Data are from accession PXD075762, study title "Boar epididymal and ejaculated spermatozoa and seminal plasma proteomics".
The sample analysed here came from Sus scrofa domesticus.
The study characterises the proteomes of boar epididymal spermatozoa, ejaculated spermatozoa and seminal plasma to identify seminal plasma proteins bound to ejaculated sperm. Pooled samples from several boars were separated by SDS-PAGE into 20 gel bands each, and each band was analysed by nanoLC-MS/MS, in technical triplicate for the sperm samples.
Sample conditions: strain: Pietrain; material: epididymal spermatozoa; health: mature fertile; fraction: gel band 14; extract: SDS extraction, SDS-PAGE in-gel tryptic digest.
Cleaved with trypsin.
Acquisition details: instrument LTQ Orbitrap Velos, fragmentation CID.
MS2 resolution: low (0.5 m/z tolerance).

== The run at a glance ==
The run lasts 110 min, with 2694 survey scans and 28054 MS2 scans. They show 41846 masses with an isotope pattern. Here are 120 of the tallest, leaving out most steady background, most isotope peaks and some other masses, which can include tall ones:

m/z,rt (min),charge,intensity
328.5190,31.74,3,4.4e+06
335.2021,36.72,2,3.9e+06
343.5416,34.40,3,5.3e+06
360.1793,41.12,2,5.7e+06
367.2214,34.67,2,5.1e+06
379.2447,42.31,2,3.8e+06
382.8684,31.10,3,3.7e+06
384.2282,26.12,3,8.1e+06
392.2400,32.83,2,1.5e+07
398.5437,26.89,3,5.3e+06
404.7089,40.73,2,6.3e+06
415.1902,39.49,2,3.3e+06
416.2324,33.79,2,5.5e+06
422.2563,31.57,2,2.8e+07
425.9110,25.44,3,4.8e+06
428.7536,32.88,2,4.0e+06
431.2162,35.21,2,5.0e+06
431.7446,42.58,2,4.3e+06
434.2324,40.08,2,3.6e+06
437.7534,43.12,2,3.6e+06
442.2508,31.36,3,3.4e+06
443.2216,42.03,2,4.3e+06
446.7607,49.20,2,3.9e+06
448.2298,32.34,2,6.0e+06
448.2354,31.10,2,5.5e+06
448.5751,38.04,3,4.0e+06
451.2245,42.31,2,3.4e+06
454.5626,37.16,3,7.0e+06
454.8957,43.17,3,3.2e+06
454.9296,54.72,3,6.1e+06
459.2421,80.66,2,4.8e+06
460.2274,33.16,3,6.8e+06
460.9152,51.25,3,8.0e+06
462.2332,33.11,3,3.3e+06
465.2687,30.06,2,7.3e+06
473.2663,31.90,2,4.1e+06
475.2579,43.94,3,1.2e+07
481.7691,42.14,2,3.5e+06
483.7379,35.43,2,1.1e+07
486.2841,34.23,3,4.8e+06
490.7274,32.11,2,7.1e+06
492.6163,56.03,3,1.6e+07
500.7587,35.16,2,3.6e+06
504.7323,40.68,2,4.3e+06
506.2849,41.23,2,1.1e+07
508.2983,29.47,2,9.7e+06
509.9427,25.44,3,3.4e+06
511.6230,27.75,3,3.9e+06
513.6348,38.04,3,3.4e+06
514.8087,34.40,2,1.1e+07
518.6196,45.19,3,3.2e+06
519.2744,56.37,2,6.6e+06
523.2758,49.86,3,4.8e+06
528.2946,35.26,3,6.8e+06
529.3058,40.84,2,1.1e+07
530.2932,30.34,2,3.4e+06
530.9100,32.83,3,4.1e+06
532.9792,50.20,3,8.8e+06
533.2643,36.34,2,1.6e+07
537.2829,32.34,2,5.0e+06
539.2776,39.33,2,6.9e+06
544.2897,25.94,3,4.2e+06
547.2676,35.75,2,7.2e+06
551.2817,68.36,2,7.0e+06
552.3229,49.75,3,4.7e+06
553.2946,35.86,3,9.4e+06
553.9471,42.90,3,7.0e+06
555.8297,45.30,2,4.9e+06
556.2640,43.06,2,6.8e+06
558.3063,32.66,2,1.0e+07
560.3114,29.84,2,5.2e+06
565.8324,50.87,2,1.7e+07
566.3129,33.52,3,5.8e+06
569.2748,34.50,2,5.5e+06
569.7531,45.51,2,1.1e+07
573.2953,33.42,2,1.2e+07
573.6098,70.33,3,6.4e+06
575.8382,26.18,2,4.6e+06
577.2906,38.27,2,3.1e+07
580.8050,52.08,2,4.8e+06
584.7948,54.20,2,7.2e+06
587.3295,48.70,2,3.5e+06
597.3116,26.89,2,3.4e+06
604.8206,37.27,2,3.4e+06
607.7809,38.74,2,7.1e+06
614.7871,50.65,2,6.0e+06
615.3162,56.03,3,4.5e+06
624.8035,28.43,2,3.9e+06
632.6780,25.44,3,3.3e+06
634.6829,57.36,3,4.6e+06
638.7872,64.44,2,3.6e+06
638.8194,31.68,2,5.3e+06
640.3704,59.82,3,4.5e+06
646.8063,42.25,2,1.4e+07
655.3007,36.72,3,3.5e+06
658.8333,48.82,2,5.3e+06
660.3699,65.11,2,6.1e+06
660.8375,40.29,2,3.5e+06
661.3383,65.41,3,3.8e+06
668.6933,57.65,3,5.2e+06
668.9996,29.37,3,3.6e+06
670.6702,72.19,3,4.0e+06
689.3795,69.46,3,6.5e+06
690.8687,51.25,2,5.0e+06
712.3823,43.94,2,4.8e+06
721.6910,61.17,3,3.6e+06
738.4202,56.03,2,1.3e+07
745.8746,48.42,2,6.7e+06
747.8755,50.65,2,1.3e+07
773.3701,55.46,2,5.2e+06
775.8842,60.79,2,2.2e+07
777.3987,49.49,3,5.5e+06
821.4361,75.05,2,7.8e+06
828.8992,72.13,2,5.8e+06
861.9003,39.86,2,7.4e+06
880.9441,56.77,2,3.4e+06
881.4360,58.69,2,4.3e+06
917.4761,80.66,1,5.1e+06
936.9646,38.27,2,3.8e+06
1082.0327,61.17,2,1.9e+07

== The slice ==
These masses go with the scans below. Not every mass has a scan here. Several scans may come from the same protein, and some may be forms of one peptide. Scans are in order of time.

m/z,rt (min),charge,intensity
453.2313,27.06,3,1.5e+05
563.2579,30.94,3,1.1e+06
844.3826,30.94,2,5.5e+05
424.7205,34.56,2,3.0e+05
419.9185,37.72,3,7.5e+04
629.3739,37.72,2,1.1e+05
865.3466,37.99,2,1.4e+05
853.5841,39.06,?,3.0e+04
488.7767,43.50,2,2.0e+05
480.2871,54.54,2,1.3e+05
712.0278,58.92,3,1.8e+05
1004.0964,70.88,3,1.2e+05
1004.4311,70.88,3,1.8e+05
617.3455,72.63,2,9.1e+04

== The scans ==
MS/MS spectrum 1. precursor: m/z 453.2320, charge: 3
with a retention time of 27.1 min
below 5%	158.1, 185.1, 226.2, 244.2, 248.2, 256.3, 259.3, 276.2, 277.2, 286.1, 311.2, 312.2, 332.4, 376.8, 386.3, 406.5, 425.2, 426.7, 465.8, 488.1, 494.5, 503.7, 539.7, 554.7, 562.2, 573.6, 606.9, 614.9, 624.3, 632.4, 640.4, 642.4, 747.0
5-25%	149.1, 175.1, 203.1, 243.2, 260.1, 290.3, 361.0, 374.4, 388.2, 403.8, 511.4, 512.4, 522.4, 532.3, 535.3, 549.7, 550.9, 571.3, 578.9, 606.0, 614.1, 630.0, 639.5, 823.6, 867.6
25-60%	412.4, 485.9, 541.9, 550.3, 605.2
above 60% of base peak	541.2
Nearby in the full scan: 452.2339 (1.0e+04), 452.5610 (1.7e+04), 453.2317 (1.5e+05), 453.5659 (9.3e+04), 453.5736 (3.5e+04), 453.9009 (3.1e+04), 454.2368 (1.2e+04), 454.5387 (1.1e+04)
Fragment assignments:
m/z 175.1: y1
m/z 374.4: y3
m/z 511.4: y4
m/z 639.5: y5
m/z 376.8: y6++
m/z 823.6: y7
m/z 412.4: y7++
m/z 485.9: y8++
m/z 549.7: y9++
m/z 614.1: y10++
m/z 260.1: b2
m/z 388.2: b3
m/z 535.3: b4
m/z 243.2: b2-NH3
m/z 512.4: y4 isotope
Assignment: MQQFALQHQAR
Chance of being right: 99%
Source protein: NADH dehydrogenase [ubiquinone] flavoprotein 1, mitochondrial (NDUFV1, A0A8D1GLK1)

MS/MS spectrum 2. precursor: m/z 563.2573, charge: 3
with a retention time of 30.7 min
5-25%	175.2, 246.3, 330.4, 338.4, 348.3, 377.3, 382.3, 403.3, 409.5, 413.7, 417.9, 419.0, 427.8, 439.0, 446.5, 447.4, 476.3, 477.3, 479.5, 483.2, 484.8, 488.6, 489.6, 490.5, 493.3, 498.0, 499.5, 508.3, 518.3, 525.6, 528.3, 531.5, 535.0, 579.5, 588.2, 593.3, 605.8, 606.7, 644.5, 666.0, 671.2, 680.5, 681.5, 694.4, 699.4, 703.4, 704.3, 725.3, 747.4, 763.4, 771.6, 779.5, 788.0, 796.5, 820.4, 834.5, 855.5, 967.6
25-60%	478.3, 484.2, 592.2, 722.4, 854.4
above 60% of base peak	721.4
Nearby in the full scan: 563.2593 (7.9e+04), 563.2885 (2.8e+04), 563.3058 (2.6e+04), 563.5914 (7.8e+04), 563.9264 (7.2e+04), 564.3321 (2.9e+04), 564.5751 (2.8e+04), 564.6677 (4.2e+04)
Fragment assignments:
m/z 477.3: y4
m/z 592.2: y5
m/z 721.4: y6
m/z 834.5: y7
m/z 417.9: y7++
m/z 498.0: y8++
m/z 605.8: y10++
m/z 525.6: y13+++
m/z 478.3: b4
m/z 694.4: b6
m/z 854.4: b7
m/z 427.8: b7++
m/z 967.6: b8
m/z 484.2: b8++
m/z 671.2: b11++
m/z 771.6: b13++
m/z 593.3: y5 isotope
m/z 722.4: y6 isotope
m/z 855.5: b7 isotope
Assignment: NHIISEC[+57.0215]LEDESNK
Chance of being right: 99%
Source protein: Epididymal sperm-binding protein 1 (ELSPBP1, Q7YR83)

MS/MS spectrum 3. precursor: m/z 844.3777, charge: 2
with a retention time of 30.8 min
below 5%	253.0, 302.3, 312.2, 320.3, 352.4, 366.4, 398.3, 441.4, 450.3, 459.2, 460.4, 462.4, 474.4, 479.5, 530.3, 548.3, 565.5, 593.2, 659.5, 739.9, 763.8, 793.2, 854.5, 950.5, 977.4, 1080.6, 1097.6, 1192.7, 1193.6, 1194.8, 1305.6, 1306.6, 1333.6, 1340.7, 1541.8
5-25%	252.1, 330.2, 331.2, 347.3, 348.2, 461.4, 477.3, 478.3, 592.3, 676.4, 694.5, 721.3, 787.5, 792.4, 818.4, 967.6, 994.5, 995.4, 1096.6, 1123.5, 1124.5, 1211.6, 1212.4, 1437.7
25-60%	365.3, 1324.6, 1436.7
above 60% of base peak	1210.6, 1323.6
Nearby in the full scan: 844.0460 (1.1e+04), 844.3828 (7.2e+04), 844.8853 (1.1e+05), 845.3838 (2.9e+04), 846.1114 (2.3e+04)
The same neutral mass as scan 2, at another charge and at about the same time. Shared peaks include that scan's b4, b6, b7, b8, y4, y5 and y6.
Fragment assignments:
m/z 477.3: y4
m/z 592.3: y5
m/z 721.3: y6
m/z 994.5: y8
m/z 1123.5: y9
m/z 1210.6: y10
m/z 1323.6: y11
m/z 1436.7: y12
m/z 787.5: y13++
m/z 252.1: b2
m/z 365.3: b3
m/z 478.3: b4
m/z 565.5: b5
m/z 694.5: b6
m/z 854.5: b7
m/z 967.6: b8
m/z 1096.6: b9
m/z 1211.6: b10
m/z 1340.7: b11
m/z 1541.8: b13
m/z 330.2: y3-H2O
m/z 459.2: y4-H2O
m/z 977.4: y8-NH3
m/z 1305.6: y11-H2O
m/z 1306.6: y11-NH3
m/z 347.3: b3-H2O
m/z 461.4: b4-NH3
m/z 548.3: b5-NH3
m/z 676.4: b6-H2O
m/z 950.5: b8-NH3
m/z 450.3: a4
m/z 348.2: y3 or b3-NH3
m/z 366.4: b3 isotope
m/z 462.4: b4-NH3 isotope
m/z 593.2: y5 isotope
m/z 995.4: y8 isotope
m/z 1097.6: b9 isotope
m/z 1124.5: y9 isotope
m/z 1212.4: b10 isotope
m/z 1324.6: y11 isotope
m/z 1437.7: y12 isotope
Assignment: NHIISEC[+57.0215]LEDESNK
Chance of being right: 90%
Source protein: Epididymal sperm-binding protein 1 (ELSPBP1, Q7YR83)

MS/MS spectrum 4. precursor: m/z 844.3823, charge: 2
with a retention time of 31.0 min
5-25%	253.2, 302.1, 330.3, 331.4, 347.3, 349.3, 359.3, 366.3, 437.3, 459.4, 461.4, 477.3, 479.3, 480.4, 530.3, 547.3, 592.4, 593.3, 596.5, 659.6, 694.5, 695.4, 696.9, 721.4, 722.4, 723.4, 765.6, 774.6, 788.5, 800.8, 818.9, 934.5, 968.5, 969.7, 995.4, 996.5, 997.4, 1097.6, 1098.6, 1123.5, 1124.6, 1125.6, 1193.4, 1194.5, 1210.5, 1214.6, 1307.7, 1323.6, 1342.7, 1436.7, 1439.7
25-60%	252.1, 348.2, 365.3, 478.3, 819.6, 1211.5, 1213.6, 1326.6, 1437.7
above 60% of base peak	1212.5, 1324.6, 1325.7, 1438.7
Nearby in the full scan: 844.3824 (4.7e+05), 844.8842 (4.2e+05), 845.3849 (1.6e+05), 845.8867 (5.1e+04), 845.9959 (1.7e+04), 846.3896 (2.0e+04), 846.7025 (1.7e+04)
Same neutral mass as scan 2, at another charge and at about the same time. The peaks in common include scan 2's b4, b6, y4, y5 and y6.
Fragment assignments:
m/z 348.2: y3
m/z 477.3: y4
m/z 592.4: y5
m/z 721.4: y6
m/z 1123.5: y9
m/z 1210.5: y10
m/z 1323.6: y11
m/z 1436.7: y12
m/z 252.1: b2
m/z 365.3: b3
m/z 478.3: b4
m/z 694.5: b6
m/z 1211.5: b10
m/z 459.4: y4-H2O
m/z 347.3: b3-H2O
m/z 461.4: b4-NH3
m/z 547.3: b5-H2O
m/z 1194.5: b10-NH3
m/z 479.3: b4 isotope
Assignment: NHIISEC[+57.0215]LEDESNK
Chance of being right: 99%
Source protein: Epididymal sperm-binding protein 1 (ELSPBP1, Q7YR83)

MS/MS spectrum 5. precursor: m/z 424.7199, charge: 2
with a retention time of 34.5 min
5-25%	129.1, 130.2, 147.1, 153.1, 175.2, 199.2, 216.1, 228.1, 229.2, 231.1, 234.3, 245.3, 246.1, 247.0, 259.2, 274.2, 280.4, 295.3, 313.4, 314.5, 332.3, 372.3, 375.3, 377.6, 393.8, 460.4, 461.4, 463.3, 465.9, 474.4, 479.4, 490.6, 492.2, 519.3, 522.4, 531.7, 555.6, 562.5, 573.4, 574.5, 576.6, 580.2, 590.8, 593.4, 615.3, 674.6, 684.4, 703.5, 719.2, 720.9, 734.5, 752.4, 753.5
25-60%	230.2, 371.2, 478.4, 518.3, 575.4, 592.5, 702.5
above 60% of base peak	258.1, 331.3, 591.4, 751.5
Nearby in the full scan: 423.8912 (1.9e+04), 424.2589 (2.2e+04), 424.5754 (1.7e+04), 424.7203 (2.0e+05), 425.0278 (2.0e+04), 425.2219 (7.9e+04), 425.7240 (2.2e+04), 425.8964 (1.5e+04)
Fragment assignments:
m/z 147.1: y1
m/z 234.3: y2
m/z 331.3: y3
m/z 478.4: y4
m/z 591.4: y5
m/z 751.5: y6
m/z 258.1: b2
m/z 371.2: b3
m/z 518.3: b4
m/z 615.3: b5
m/z 702.5: b6
m/z 130.2: y1-NH3
m/z 573.4: y5-H2O
m/z 734.5: y6-NH3
m/z 684.4: b6-H2O
m/z 230.2: a2
m/z 372.3: b3 isotope
m/z 479.4: y4 isotope
m/z 519.3: b4 isotope
m/z 592.5: y5 isotope
m/z 703.5: b6 isotope
m/z 752.4: y6 isotope
Assignment: PC[+57.0215]IFPSK
Chance of being right: 99%
Source protein: Epididymal sperm-binding protein 1 (ELSPBP1, Q7YR83)

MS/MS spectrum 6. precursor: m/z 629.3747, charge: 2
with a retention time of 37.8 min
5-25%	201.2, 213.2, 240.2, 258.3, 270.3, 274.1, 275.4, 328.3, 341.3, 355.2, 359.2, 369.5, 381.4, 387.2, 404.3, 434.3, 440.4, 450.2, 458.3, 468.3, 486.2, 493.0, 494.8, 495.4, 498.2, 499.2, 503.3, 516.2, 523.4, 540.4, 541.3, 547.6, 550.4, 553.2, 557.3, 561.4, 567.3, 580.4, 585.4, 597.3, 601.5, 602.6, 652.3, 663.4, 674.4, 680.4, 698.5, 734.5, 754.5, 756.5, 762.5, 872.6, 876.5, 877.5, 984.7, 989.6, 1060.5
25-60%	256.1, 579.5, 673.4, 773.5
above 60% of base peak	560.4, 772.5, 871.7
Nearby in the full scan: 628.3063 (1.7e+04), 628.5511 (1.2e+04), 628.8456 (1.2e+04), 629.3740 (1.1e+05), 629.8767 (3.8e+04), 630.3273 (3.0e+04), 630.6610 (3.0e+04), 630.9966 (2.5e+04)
Fragment assignments:
m/z 275.4: y2
m/z 404.3: y3
m/z 503.3: y4
m/z 560.4: y5
m/z 673.4: y6
m/z 772.5: y7
m/z 871.7: y8
m/z 984.7: y9
m/z 493.0: y9++
m/z 550.4: y10++
m/z 274.1: b3
m/z 387.2: b4
m/z 486.2: b5
m/z 585.4: b6
m/z 698.5: b7
m/z 258.3: y2-NH3
m/z 328.3: y6-H2O++
m/z 754.5: y7-H2O
m/z 256.1: b3-H2O
m/z 468.3: b5-H2O
m/z 567.3: b6-H2O
m/z 680.4: b7-H2O
m/z 359.2: a4
m/z 458.3: a5
m/z 561.4: y5 isotope
m/z 674.4: y6 isotope
m/z 773.5: y7 isotope
m/z 872.6: y8 isotope
Assignment: GTDIVVLGVEKK
Chance of being right: 99%
Source protein: Proteasome subunit alpha type (A0A8D2BKW8)

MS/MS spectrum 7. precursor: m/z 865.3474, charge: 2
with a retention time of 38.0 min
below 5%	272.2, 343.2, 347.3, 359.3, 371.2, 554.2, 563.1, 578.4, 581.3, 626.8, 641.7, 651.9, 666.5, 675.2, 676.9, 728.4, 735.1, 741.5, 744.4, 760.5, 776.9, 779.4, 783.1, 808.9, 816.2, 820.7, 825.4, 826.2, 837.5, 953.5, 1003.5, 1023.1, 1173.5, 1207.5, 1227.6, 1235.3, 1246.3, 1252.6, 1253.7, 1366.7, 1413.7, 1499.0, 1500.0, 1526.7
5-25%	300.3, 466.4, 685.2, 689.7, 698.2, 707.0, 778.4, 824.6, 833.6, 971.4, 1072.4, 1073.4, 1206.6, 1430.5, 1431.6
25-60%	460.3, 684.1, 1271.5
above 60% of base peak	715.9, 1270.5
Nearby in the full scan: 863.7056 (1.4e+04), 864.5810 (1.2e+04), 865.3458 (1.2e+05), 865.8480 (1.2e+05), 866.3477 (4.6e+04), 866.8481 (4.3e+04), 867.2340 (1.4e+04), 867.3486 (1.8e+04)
Fragment assignments:
m/z 466.4: y4
m/z 581.3: y5
m/z 728.4: y6
m/z 971.4: y8
m/z 1072.4: y9
m/z 1173.5: y10
m/z 1270.5: y11
m/z 1430.5: y12
m/z 715.9: y12++
m/z 808.9: y13++
m/z 300.3: b2
m/z 460.3: b3
m/z 1526.7: b12
m/z 953.5: y8-H2O
m/z 1252.6: y11-H2O
m/z 1253.7: y11-NH3
m/z 1413.7: y12-NH3
m/z 707.0: y12-H2O++
m/z 741.5: b6-H2O
m/z 272.2: a2
m/z 1073.4: y9 isotope
m/z 1271.5: y11 isotope
m/z 1431.6: y12 isotope
Assignment: LWC[+57.0215]PTTENM[+15.9949]DM[+15.9949]DGK
Chance of being right: 99%
Source protein: Epididymal sperm-binding protein 1 (ELSPBP1, Q7YR83)

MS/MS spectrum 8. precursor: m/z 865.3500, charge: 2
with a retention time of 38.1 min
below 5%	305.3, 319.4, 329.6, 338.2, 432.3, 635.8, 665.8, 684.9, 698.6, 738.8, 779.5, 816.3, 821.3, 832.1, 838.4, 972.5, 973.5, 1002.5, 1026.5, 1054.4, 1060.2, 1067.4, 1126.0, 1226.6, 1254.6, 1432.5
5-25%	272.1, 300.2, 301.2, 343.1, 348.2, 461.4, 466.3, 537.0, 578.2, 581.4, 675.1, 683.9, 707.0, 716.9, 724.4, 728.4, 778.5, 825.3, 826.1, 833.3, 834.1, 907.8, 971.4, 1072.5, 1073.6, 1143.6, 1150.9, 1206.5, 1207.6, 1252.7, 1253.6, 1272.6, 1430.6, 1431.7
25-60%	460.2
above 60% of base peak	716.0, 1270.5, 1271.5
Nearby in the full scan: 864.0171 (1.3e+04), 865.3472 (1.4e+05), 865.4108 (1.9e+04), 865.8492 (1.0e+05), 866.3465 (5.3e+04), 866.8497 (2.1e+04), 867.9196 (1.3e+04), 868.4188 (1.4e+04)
Same precursor as scan 7 and at about the same time. The peaks in common include scan 7's y4, y5, y6, y8, y9, y11, y12 and y12++.
Fragment assignments:
m/z 466.3: y4
m/z 581.4: y5
m/z 728.4: y6
m/z 971.4: y8
m/z 1072.5: y9
m/z 537.0: y9++
m/z 1270.5: y11
m/z 635.8: y11++
m/z 1430.6: y12
m/z 716.0: y12++
m/z 300.2: b2
m/z 460.2: b3
m/z 1002.5: b8
m/z 825.3: y7-NH3
m/z 1054.4: y9-H2O
m/z 1252.7: y11-H2O
m/z 1253.6: y11-NH3
m/z 707.0: y12-H2O++
m/z 432.3: a3
m/z 461.4: b3 isotope
m/z 972.5: y8 isotope
m/z 1073.6: y9 isotope
m/z 1254.6: y11-NH3 isotope
m/z 1271.5: y11 isotope
m/z 1431.7: y12 isotope
Assignment: LWC[+57.0215]PTTENM[+15.9949]DM[+15.9949]DGK
Chance of being right: 99%
Source protein: Epididymal sperm-binding protein 1 (ELSPBP1, Q7YR83)

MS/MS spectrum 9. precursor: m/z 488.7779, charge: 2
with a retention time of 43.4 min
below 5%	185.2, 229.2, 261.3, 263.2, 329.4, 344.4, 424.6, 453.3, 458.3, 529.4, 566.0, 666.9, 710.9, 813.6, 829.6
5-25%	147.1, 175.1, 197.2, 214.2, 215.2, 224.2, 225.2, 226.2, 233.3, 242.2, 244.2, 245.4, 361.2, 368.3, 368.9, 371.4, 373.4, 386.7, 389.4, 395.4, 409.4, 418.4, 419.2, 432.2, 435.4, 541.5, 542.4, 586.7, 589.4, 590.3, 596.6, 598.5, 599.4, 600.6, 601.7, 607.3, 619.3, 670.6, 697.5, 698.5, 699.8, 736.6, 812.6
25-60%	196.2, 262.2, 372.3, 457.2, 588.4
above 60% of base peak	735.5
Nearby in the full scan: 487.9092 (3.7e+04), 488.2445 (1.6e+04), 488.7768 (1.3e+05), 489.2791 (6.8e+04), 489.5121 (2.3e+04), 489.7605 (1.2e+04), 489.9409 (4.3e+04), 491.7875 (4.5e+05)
Fragment assignments:
m/z 147.1: y1
m/z 262.2: y2
m/z 361.2: y3
m/z 418.4: y4
m/z 588.4: y6
m/z 735.5: y7
m/z 368.3: y7++
m/z 242.2: b2
m/z 389.4: b3
m/z 244.2: y2-H2O
m/z 224.2: b2-H2O
m/z 372.3: b3-NH3
m/z 541.5: b5-H2O
m/z 542.4: b5-NH3
m/z 598.5: b6-H2O
m/z 697.5: b7-H2O
m/z 214.2: a2
m/z 373.4: b3-NH3 isotope
m/z 589.4: y6 isotope
m/z 698.5: b7-H2O isotope
m/z 736.6: y7 isotope
Assignment: QIFLGGVDK
Chance of being right: 95%
Source protein: ADP/ATP translocase 3 (SLC25A6, Q6QRN9)

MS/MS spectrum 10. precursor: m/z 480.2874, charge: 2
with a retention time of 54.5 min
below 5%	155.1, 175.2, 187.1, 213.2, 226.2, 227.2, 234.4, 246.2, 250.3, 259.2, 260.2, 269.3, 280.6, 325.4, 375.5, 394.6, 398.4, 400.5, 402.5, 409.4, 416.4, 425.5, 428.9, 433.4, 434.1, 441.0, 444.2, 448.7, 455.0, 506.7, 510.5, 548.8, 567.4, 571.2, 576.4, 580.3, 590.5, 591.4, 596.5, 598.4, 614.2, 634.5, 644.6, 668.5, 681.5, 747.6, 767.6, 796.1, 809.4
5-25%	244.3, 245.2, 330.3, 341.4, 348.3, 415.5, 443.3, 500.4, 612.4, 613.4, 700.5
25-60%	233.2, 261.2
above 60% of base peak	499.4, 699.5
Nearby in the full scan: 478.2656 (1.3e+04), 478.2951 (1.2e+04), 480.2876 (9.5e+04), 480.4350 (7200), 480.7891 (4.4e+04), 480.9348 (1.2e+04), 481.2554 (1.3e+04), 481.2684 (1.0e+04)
Fragment assignments:
m/z 499.4: y4
m/z 250.3: y4++
m/z 612.4: y5
m/z 699.5: y6
m/z 261.2: b2
m/z 348.3: b3
m/z 681.5: y6-H2O
m/z 341.4: y6-H2O++
m/z 330.3: b3-H2O
m/z 443.3: b4-H2O
m/z 233.2: a2
m/z 444.2: b4-H2O isotope
m/z 500.4: y4 isotope
m/z 700.5: y6 isotope
Assignment: FLSLPQVR
Chance of being right: 85%
Source protein: Probable serine carboxypeptidase CPVL (CPVL, A0A4X1TGI5)

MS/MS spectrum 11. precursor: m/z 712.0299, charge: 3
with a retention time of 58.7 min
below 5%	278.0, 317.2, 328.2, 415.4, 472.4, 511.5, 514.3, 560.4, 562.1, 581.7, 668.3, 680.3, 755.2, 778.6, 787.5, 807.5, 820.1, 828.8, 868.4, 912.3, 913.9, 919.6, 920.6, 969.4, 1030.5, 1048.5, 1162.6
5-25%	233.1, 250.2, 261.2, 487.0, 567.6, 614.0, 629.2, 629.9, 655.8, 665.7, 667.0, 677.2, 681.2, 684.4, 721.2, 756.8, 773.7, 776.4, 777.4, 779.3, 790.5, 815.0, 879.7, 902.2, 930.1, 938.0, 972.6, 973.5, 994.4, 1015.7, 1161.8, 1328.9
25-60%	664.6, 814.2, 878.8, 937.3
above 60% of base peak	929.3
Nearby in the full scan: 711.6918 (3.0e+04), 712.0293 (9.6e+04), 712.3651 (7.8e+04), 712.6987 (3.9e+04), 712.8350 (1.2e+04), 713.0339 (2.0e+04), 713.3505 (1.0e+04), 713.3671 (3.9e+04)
Fragment assignments:
m/z 472.4: y4
m/z 514.3: y9++
m/z 629.2: y11++
m/z 664.6: y12++
m/z 721.2: y13++
m/z 756.8: y14++
m/z 814.2: y15++
m/z 878.8: y16++
m/z 929.3: y17++
m/z 278.0: b2
m/z 807.5: b7
m/z 677.2: b6-NH3
m/z 667.0: b12-H2O++
m/z 250.2: a2
Assignment: NYTEDAIANDNEAIKLAIR
Chance of being right: 99%
Source protein: Proteasome subunit alpha type (A0A8D2BKW8)

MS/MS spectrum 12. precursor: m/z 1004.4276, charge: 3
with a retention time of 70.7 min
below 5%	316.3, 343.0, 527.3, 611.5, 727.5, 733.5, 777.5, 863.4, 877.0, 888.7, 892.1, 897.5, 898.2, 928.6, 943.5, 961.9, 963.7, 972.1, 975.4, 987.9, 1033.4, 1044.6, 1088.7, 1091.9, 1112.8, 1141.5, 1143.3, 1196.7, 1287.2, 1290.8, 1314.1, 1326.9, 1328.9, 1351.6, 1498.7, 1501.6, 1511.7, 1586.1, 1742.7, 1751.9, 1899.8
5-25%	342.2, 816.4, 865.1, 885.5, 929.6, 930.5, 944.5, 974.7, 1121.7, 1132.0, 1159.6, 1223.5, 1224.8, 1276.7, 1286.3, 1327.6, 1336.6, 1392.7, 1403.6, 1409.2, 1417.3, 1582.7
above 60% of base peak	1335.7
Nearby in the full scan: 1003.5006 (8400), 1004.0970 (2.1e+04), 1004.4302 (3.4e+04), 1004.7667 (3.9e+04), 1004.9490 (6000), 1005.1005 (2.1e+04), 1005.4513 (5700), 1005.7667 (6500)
Fragment assignments:
m/z 342.2: y2
m/z 1223.5: y9
m/z 1501.6: y11
m/z 1751.9: y13
m/z 928.6: b8
m/z 1088.7: b9
m/z 1159.6: b10
m/z 1286.3: b21++
m/z 1335.7: b22++
m/z 1417.3: b23++
m/z 1141.5: b10-H2O
Assignment: GSKENLLWC[+57.0215]ATSYN[+0.9840]YDQDHTWVYC[+57.0215]
Chance of being right: 70%
Close rivals: GSKENLLWC[+57.0215]ATSYNYDQ[+0.9840]DHTWVYC[+57.0215] [15%]
The doubt is over which residue is modified.
Source protein: Epididymal sperm-binding protein 1 (ELSPBP1, Q7YR83)

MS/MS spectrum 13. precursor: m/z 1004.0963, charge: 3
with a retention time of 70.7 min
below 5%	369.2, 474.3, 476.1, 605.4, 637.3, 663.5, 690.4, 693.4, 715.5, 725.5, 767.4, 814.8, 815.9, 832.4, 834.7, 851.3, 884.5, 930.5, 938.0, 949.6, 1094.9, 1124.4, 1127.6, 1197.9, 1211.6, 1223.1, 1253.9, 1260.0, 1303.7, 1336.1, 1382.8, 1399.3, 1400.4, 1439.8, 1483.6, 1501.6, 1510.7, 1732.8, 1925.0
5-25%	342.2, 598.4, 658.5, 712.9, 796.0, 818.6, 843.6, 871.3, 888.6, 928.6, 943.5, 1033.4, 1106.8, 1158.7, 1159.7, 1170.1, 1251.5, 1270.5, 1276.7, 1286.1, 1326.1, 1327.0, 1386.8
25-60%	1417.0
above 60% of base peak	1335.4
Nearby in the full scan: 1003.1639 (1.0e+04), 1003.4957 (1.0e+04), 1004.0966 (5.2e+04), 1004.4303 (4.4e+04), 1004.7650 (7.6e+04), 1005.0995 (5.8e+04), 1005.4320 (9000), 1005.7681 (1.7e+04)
Fragment assignments:
m/z 342.2: y2
m/z 1386.8: y10
m/z 832.4: y12++
m/z 928.6: b8
m/z 1159.7: b10
m/z 1510.7: b13
m/z 1335.4: b22++
m/z 1417.0: b23++
m/z 1483.6: y11-NH3
m/z 1732.8: y13-H2O
m/z 725.5: b7-NH3
m/z 1276.7: b21-H2O++
m/z 1326.1: b22-H2O++
Assignment: GSKENLLWC[+57.0215]ATSYNYDQDHTWVYC[+57.0215]
Chance of being right: 90%
Source protein: Epididymal sperm-binding protein 1 (ELSPBP1, Q7YR83)

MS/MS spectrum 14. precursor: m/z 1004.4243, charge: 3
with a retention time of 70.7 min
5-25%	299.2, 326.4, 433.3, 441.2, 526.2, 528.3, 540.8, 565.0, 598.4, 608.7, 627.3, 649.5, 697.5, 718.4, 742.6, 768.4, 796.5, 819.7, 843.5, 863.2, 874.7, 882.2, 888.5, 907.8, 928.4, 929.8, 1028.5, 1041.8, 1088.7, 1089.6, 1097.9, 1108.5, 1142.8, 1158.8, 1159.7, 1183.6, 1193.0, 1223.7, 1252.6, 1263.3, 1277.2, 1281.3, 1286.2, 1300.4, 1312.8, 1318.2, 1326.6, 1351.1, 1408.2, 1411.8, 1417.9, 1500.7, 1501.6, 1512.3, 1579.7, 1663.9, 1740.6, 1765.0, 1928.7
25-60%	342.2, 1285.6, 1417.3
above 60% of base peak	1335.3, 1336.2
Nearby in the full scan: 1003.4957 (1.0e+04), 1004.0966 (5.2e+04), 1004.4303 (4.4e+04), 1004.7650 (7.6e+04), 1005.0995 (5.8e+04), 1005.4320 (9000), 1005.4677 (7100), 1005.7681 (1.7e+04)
Against scan 13, this peptide measures about 0.98 Da heavier. Shared peaks include that scan's b8, b10, b22++, b23++ and y2.
Fragment assignments:
m/z 342.2: y2
m/z 441.2: y3
m/z 627.3: y4
m/z 433.3: y6++
m/z 1108.5: y8
m/z 1223.7: y9
m/z 1501.6: y11
m/z 742.6: b7
m/z 928.4: b8
m/z 1088.7: b9
m/z 1159.7: b10
m/z 1193.0: b20++
m/z 1286.2: b21++
m/z 1335.3: b22++
m/z 1417.3: b23++
m/z 1277.2: b21-H2O++
m/z 1326.6: b22-H2O++
m/z 1408.2: b23-H2O++
Assignment: GSKENLLWC[+57.0215]ATSYN[+0.9840]YDQDHTWVYC[+57.0215]
Chance of being right: 80%
Close rivals: GSKEN[+0.9840]LLWC[+57.0215]ATSYNYDQDHTWVYC[+57.0215] [10%]
The doubt is over which residue is modified.
Source protein: Epididymal sperm-binding protein 1 (ELSPBP1, Q7YR83)

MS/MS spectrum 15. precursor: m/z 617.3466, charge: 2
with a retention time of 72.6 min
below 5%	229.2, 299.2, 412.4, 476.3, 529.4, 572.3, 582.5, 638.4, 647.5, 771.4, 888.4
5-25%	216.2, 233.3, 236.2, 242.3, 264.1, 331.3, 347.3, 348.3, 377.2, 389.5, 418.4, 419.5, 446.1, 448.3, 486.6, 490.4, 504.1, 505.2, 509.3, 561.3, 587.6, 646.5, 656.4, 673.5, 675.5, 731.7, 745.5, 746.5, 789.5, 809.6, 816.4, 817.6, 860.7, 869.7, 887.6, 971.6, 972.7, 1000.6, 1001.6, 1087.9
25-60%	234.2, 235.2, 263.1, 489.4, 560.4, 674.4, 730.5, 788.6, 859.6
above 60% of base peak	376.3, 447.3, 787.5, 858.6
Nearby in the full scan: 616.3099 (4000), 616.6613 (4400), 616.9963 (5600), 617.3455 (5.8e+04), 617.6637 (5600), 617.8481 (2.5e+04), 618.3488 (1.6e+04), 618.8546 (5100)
Fragment assignments:
m/z 234.2: y2
m/z 347.3: y3
m/z 418.4: y4
m/z 489.4: y5
m/z 560.4: y6
m/z 673.5: y7
m/z 730.5: y8
m/z 787.5: y9
m/z 858.6: y10
m/z 971.6: y11
m/z 263.1: b2
m/z 376.3: b3
m/z 447.3: b4
m/z 561.3: b6
m/z 674.4: b7
m/z 745.5: b8
m/z 816.4: b9
m/z 887.6: b10
m/z 1000.6: b11
m/z 216.2: y2-H2O
m/z 235.2: a2
m/z 476.3: a5
m/z 646.5: a7
m/z 377.2: b3 isotope
m/z 448.3: b4 isotope
m/z 490.4: y5 isotope
m/z 675.5: b7 isotope
m/z 731.7: y8 isotope
m/z 746.5: b8 isotope
m/z 788.6: y9 isotope
m/z 859.6: y10 isotope
m/z 888.4: b10 isotope
m/z 972.7: y11 isotope
m/z 1001.6: b11 isotope
Assignment: DFLAGGIAAAISK
Chance of being right: 99%
Source protein: ADP/ATP translocase 3 (SLC25A6, Q6QRN9)

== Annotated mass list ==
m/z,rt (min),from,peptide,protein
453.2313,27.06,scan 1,MQQFALQHQAR,NDUFV1
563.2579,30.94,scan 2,NHIISEC[+57.0215]LEDESNK,ELSPBP1
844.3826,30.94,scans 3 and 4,NHIISEC[+57.0215]LEDESNK,ELSPBP1
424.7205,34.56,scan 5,PC[+57.0215]IFPSK,ELSPBP1
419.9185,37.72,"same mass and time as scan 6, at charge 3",GTDIVVLGVEKK,Proteasome subunit alpha type (A0A8D2BKW8)
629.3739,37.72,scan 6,GTDIVVLGVEKK,Proteasome subunit alpha type (A0A8D2BKW8)
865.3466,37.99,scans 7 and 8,LWC[+57.0215]PTTENM[+15.9949]DM[+15.9949]DGK,ELSPBP1
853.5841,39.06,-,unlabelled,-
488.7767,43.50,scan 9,QIFLGGVDK,SLC25A6
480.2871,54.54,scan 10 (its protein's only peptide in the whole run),FLSLPQVR,CPVL (rests on one peptide)
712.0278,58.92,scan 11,NYTEDAIANDNEAIKLAIR,Proteasome subunit alpha type (A0A8D2BKW8)
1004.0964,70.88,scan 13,GSKENLLWC[+57.0215]ATSYNYDQDHTWVYC[+57.0215],ELSPBP1
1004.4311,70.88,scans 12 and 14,GSKENLLWC[+57.0215]ATSYN[+0.9840]YDQDHTWVYC[+57.0215] (site uncertain),ELSPBP1
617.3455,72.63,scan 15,DFLAGGIAAAISK,SLC25A6

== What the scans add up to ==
- Scans 2, 3, 4, 5, 7, 8, 12, 13 and 14: 4 peptides of Epididymal sperm-binding protein 1 (ELSPBP1, Q7YR83). These scans cover residues 128-134, 137-164 and 200-223 of its 223 residues.
- Scans 6 and 11: 2 peptides of Proteasome subunit alpha type (A0A8D2BKW8). These scans cover residues 39-50 and 177-195 of its 250 residues.
- Scans 9 and 15: 2 peptides of ADP/ATP translocase 3 (SLC25A6, Q6QRN9). These scans cover residues 11-23 and 97-105 of its 298 residues.